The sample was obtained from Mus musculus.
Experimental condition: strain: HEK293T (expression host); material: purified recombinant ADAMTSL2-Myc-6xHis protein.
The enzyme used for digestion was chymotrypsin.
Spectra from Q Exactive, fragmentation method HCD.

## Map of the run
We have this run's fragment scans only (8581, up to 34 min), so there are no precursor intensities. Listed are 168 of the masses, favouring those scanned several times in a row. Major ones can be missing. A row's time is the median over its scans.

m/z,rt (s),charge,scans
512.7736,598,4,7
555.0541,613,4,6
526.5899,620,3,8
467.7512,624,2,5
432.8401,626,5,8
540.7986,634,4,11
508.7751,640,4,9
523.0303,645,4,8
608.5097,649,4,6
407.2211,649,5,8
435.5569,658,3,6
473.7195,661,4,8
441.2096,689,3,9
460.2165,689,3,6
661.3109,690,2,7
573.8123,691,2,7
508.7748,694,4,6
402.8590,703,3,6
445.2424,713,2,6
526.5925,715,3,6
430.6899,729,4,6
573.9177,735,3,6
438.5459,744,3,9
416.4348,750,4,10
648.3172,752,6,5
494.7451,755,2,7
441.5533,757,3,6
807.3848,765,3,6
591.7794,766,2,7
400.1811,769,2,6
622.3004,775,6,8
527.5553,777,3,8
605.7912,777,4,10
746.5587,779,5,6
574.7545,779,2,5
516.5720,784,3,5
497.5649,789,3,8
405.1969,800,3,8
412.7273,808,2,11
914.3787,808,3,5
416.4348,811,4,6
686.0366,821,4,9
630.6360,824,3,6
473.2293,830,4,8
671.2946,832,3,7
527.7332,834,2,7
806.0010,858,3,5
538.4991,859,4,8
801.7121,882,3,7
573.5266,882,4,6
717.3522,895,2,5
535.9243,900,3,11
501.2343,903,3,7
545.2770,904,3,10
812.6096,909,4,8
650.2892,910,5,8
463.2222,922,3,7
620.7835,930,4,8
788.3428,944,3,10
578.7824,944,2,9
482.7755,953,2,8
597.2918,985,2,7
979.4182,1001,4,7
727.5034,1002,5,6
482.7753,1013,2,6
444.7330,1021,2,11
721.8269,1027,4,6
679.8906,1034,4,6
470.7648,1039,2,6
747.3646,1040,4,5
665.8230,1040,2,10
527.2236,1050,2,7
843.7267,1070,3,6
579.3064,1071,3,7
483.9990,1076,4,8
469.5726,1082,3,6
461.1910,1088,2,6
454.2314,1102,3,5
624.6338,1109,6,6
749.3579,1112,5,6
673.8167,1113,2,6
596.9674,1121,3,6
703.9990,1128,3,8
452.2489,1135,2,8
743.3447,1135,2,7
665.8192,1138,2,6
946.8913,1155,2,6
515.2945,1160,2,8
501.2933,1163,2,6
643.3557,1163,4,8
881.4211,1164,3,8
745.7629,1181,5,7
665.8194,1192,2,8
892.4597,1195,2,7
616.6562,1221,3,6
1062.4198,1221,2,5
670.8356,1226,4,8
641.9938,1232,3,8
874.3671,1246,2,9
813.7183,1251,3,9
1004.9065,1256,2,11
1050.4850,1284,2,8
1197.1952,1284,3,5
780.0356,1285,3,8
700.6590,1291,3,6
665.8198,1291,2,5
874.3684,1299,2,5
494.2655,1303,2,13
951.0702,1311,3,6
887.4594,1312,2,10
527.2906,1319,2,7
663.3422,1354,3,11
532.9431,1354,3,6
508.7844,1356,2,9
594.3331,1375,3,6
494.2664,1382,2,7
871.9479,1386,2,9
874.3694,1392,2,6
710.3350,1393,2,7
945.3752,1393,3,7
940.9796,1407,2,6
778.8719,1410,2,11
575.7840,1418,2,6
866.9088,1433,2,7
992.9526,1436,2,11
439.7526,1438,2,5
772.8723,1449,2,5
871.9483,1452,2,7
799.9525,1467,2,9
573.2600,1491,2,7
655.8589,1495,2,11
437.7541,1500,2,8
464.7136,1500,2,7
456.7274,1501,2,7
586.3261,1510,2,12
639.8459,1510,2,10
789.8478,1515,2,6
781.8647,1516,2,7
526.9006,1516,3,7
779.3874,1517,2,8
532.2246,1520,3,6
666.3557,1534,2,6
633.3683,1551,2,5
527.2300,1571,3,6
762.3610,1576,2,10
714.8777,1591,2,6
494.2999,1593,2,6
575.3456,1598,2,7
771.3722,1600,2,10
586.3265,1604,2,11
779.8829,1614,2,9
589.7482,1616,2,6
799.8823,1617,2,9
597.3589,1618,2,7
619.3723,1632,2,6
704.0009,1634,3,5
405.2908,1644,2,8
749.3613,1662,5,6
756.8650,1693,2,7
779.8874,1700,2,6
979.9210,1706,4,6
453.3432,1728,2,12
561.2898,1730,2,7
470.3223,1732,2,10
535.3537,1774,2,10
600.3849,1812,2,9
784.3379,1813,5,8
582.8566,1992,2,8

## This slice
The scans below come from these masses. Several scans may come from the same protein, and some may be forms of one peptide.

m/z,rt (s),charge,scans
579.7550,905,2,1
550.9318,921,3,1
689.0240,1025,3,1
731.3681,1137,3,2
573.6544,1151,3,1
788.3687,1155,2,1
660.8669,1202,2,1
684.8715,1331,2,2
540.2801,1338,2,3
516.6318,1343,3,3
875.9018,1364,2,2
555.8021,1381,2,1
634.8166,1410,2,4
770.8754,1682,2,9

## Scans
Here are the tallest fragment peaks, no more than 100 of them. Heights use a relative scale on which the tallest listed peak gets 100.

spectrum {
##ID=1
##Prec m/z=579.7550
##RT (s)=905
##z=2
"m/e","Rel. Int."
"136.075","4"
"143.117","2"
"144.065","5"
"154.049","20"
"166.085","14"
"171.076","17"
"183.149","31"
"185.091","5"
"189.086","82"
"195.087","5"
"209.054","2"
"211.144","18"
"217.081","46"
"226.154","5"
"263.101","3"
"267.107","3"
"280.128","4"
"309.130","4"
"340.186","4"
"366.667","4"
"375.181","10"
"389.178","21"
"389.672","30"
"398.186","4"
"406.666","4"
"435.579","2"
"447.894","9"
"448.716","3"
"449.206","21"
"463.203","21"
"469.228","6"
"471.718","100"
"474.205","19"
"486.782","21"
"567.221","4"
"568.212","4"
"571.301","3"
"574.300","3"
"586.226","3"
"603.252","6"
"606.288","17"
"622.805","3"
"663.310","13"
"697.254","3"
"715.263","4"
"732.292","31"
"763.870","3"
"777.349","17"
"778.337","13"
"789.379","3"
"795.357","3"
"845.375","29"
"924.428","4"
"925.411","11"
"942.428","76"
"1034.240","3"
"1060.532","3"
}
Assigned peaks: {"y1": 166.085, "PL-28 internal": 183.149, "a2": 189.086, "HG internal": 195.087, "PL internal": 211.144, "b2": 217.081, "y2-17": 263.101, "EH internal": 267.107, "y2": 280.128, "HGN internal": 309.130, "EPL internal": 340.186, "y8-17^2": 463.203, "EPLE internal": 469.228, "y8^2": 471.718, "y4": 474.205, "y5-17": 586.226, "y5": 603.252, "PLEEH internal": 606.288, "PLEEHG internal": 663.310, "y6-17": 715.263, "y6": 732.292, "y7": 845.375, "y8": 942.428}
Top candidate: SEPLEEHGNF [firm, 99%]
Source protein: Splicing factor 3B subunit 3 (Sf3b3, Q921M3)

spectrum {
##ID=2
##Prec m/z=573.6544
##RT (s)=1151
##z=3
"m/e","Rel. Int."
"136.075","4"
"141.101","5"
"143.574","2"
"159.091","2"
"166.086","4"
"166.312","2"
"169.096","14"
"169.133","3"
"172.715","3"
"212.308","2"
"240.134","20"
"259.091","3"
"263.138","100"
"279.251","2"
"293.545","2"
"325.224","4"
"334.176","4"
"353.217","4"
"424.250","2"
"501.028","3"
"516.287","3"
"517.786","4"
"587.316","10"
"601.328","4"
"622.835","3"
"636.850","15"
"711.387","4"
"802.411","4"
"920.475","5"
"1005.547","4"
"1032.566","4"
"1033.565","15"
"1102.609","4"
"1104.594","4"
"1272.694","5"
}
Assigned peaks: {"PA-28 internal": 141.101, "y1": 166.086, "PA internal": 169.096, "PAA internal": 240.134, "EE internal": 259.091, "y2": 263.138, "y3": 334.176, "PAAI internal": 353.217, "b11^2": 601.328, "b12^2": 636.850, "b9": 1033.565, "b12": 1272.694}
Top candidate: LHKTPVEEVPAAIAPF [good, 90%]
Source protein: Splicing factor 3B subunit 3 (Sf3b3, Q921M3)

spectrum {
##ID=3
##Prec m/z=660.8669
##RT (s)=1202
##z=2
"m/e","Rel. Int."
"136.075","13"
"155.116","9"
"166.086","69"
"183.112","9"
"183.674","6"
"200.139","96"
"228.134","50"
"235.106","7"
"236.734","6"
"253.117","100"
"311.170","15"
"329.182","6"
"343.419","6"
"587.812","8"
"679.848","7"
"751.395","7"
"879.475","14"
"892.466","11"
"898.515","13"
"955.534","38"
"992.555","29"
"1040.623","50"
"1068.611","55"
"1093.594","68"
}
Assigned peaks: {"y1": 166.086, "a2": 200.139, "b2": 228.134, "y2-18": 235.106, "y2": 253.117, "b3-18": 311.170, "b3": 329.182, "y7": 751.395, "y8": 879.475, "b8": 898.515, "b9": 955.534, "y9": 992.555, "a10": 1040.623, "b10": 1068.611, "y10": 1093.594}
Top candidate: NLTLQRATGISF [firm, 99%]
Source protein: Splicing factor 3B subunit 3 (Sf3b3, Q921M3)

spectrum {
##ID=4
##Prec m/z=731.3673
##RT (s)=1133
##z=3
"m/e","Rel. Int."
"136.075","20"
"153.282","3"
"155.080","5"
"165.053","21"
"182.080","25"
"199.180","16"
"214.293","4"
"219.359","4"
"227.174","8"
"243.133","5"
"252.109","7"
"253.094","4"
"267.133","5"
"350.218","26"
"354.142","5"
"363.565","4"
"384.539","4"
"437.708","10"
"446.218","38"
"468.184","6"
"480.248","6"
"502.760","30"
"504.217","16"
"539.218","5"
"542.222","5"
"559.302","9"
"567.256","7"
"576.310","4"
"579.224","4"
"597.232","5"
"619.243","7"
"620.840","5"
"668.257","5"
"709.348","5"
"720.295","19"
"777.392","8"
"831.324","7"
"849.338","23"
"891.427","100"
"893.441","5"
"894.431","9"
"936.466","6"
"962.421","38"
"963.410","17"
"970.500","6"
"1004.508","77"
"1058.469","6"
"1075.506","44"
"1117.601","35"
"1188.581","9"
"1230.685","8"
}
Assigned peaks: {"Y immonium": 136.075, "y1": 182.080, "LI-28 internal": 199.180, "LI internal": 227.174, "IE internal": 243.133, "HN internal": 252.109, "DH internal": 253.094, "b3": 350.218, "TDH internal": 354.142, "b8-17^2": 437.708, "b8^2": 446.218, "TDHN internal": 468.184, "b9^2": 502.760, "y4": 504.217, "PESNN internal": 542.222, "b10^2": 559.302, "b5": 576.310, "y5": 619.243, "y6": 720.295, "b7": 777.392, "y7-18": 831.324, "y7": 849.338, "b8": 891.427, "y8": 962.421, "b17^2": 970.500, "b9": 1004.508, "y9-17": 1058.469, "y9": 1075.506, "b10": 1117.601, "y10": 1188.581, "b11": 1230.685}
Top candidate: VIHPESNNLIIIETDHNAY [firm, 99%]
Source protein: Splicing factor 3B subunit 3 (Sf3b3, Q921M3)

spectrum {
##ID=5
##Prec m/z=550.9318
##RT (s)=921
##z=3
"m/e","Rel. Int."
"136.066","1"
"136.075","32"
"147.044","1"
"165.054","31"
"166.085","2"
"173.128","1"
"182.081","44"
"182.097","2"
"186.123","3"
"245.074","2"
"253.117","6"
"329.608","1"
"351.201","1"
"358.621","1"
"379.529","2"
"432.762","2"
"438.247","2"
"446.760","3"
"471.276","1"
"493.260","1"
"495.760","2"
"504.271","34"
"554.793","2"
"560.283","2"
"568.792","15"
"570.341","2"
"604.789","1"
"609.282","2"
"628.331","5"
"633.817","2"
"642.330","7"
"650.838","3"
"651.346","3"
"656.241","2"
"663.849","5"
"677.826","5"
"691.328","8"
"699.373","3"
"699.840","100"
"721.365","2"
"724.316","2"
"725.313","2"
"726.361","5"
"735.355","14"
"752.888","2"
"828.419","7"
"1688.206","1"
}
Assigned peaks: {"Y immonium": 136.075, "a2": 173.128, "y1": 182.081, "ED internal": 245.074, "y2": 253.117, "b7-17^2": 438.247, "b7^2": 446.760, "b8-17^2": 495.760, "b8^2": 504.271, "b9-17^2": 560.283, "b9^2": 568.792, "b10-17^2": 633.817, "b10^2": 642.330, "b11-17^2": 691.328, "b11^2": 699.840, "b12^2": 735.355}
Top candidate: TVRRHIEDEFDAY [firm, 99%]
Source protein: Splicing factor 3B subunit 3 (Sf3b3, Q921M3)

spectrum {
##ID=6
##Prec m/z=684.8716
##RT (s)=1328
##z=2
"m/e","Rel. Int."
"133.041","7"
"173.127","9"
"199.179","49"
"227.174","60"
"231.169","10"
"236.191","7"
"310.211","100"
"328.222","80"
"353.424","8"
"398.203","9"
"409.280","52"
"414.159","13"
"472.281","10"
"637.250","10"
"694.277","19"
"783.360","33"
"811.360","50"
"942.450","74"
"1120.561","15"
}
Assigned peaks: {"a2": 199.179, "b2": 227.174, "y2": 231.169, "b3-18": 310.211, "b3": 328.222, "b4-18": 409.280, "PGGSD internal": 414.159, "y11": 942.450, "b13-18": 1120.561}
Top candidate: LITVPGGSDGPSGVL [good, 90%]
Source protein: Splicing factor 3B subunit 3 (Sf3b3, Q921M3)

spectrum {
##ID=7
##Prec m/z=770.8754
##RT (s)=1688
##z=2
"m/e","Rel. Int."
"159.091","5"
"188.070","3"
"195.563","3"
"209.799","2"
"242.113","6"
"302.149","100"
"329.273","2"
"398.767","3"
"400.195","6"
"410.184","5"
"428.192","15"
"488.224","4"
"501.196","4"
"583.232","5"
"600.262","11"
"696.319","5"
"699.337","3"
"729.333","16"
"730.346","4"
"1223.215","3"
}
Assigned peaks: {"W immonium": 159.091, "PGS internal": 242.113, "y2": 302.149, "PGSW internal": 428.192, "y3": 488.224, "b7": 699.337, "y6": 729.333}
Top candidate: IVNGEDAIPGSWPW [good, 90%]
Source protein: Chymotrypsinogen B (Ctrb1, Q9CR35)

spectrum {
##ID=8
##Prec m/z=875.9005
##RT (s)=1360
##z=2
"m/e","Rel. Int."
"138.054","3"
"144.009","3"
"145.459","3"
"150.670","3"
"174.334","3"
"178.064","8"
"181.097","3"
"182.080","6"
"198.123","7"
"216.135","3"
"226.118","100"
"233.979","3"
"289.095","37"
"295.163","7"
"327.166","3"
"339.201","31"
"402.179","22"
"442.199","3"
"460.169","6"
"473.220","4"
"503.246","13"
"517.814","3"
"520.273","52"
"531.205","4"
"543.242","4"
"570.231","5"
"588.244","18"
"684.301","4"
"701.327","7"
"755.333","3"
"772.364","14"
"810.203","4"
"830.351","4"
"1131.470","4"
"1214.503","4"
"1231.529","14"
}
Assigned peaks: {"y1": 182.080, "PQ-28 internal": 198.123, "PQ internal": 226.118, "b2": 289.095, "y2": 295.163, "TPQ internal": 327.166, "PQL internal": 339.201, "b3": 402.179, "NEDT internal": 460.169, "b4": 473.220, "y4-17": 503.246, "y4": 520.273, "b5-18": 570.231, "b5": 588.244, "b6-17": 684.301, "b6": 701.327, "b7-17": 755.333, "b7": 772.364, "b11-17": 1214.503, "b11": 1231.529}
Top candidate: C[Carbamidomethyl]QIADLANEDTPQLY [firm, 99%]
Source protein: Splicing factor 3B subunit 3 (Sf3b3, Q921M3)

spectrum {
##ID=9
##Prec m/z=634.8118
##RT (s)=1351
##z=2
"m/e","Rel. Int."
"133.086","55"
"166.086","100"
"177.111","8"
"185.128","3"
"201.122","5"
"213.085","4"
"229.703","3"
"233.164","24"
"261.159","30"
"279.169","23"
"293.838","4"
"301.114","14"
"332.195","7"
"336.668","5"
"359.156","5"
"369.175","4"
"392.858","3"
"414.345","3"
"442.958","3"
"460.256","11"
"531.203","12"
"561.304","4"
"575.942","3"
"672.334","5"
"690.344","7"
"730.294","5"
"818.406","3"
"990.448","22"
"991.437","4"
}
Assigned peaks: {"y1": 166.086, "LA internal": 185.128, "a2": 233.164, "b2": 261.159, "y2": 279.169, "QGD internal": 301.114, "b3": 332.195, "QTE internal": 359.156, "b4": 460.256, "b5": 561.304, "b6-18": 672.334, "b6": 690.344, "b7": 818.406, "b9": 990.448, "y9-17": 991.437}
Top candidate: FLAQTEQGDIF [firm, 99%]
Source protein: Splicing factor 3B subunit 3 (Sf3b3, Q921M3)

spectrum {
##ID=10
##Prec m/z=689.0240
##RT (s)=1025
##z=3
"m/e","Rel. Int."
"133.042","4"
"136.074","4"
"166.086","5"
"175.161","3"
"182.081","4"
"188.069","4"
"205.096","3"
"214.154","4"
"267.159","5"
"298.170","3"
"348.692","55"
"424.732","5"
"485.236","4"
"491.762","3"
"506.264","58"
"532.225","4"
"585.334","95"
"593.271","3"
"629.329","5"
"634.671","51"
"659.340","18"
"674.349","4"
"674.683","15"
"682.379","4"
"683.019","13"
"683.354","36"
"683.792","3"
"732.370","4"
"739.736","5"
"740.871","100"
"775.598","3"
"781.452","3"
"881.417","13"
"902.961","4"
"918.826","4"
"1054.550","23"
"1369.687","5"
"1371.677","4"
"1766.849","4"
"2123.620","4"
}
Assigned peaks: {"Y immonium": 136.074, "y1": 182.081, "y4^2": 298.170, "y5^2": 348.692, "y8^2": 506.264, "b5": 585.334, "prec-18^3": 683.019, "prec-17^3": 683.354, "y13^2": 740.871, "b7": 781.452, "y7-17": 881.417, "b10": 1054.550, "b13": 1369.687}
Top candidate: RTVLDPVTGDLSDTRTRY [good, 90%]
Source protein: Splicing factor 3B subunit 3 (Sf3b3, Q921M3)

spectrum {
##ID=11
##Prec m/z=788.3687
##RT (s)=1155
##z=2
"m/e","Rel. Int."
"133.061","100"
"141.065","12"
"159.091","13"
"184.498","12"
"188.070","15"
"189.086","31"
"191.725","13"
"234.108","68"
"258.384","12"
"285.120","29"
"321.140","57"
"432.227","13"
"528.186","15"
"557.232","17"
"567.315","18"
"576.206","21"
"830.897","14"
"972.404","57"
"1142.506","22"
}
Assigned peaks: {"y1": 133.061, "b2-18": 141.065, "ST internal": 189.086, "y2": 234.108, "y3": 321.140, "PEGIVA internal": 567.315, "b5": 576.206, "b9": 972.404, "b11": 1142.506}
Top candidate: ASEQC[Carbamidomethyl]PEGIVAISTN [good, 90%]
Source protein: Splicing factor 3B subunit 3 (Sf3b3, Q921M3)

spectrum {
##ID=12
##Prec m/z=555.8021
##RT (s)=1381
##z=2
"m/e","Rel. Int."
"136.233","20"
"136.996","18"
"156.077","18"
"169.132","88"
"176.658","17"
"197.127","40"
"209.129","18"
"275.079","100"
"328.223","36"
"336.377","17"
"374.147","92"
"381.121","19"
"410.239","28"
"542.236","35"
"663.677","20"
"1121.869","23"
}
Assigned peaks: {"VP-28 internal": 169.132, "VP internal": 197.127, "b3": 275.079, "y3": 328.223, "b4": 374.147, "PAIQ internal": 410.239, "b6": 542.236}
Top candidate: GC[Carbamidomethyl]GVPAIQPVL [good, 90%]
Source protein: Chymotrypsinogen B (Ctrb1, Q9CR35)

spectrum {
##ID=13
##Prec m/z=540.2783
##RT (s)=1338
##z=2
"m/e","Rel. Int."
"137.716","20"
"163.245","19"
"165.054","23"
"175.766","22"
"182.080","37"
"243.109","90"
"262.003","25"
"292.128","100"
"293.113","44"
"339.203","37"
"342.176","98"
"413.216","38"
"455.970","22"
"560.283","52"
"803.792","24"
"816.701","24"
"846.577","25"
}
Assigned peaks: {"y1": 182.080, "b2": 243.109, "y2-18": 292.128, "y2-17": 293.113, "PLQ internal": 339.203, "b3": 342.176, "b4": 413.216, "b5": 560.283}
Top candidate: NQVAFPLQY [good, 95%]
Source protein: Splicing factor 3B subunit 3 (Sf3b3, Q921M3)

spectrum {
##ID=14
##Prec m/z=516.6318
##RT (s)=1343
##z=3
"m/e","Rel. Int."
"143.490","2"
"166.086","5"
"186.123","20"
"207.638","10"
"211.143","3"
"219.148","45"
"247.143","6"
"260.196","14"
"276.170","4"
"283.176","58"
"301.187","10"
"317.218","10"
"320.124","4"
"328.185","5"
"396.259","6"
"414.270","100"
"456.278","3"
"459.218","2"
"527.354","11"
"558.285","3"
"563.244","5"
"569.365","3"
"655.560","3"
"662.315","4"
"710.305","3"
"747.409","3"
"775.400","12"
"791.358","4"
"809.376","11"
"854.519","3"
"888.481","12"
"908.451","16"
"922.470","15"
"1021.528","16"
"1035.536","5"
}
Assigned peaks: {"GK internal": 186.123, "y4^2": 207.638, "IP internal": 211.143, "a2": 219.148, "b2": 247.143, "y2": 260.196, "a3": 276.170, "PGK internal": 283.176, "y3": 317.218, "FGD internal": 320.124, "DVL internal": 328.185, "y4-18": 396.259, "y4": 414.270, "KDVL internal": 456.278, "y5": 527.354, "b7-18": 791.358, "b7": 809.376, "y8": 854.519, "b8": 908.451, "b9": 1021.528}
Top candidate: VFGDFKDVLIPGKL [firm, 99%]

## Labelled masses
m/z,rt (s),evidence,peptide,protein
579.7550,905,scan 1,SEPLEEHGNF,Sf3b3
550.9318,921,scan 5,TVRRHIEDEFDAY,Sf3b3
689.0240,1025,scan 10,RTVLDPVTGDLSDTRTRY,Sf3b3
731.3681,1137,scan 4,VIHPESNNLIIIETDHNAY,Sf3b3
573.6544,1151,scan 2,LHKTPVEEVPAAIAPF,Sf3b3
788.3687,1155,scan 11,ASEQC[Carbamidomethyl]PEGIVAISTN,Sf3b3
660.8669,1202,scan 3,NLTLQRATGISF,Sf3b3
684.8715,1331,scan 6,LITVPGGSDGPSGVL,Sf3b3
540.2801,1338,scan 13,NQVAFPLQY,Sf3b3
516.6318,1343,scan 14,VFGDFKDVLIPGKL,-
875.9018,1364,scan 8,C[Carbamidomethyl]QIADLANEDTPQLY,Sf3b3
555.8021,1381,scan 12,GC[Carbamidomethyl]GVPAIQPVL,Ctrb1
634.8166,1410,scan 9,FLAQTEQGDIF,Sf3b3
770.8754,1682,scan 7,IVNGEDAIPGSWPW,Ctrb1

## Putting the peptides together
- Scans 1, 2, 3, 4, 5, 6, 8, 9, 10, 11 and 13: 11 peptides of Splicing factor 3B subunit 3 (Sf3b3, Q921M3). These scans cover residues 5-16, 225-249, 301-311, 410-424, 461-473, 676-693, 746-760, 775-783, 789-807 and 940-955 of its 1217 residues.
- Scans 7 and 12: 2 peptides of Chymotrypsinogen B (Ctrb1, Q9CR35). These scans cover residues 18-28 and 34-47 of its 263 residues.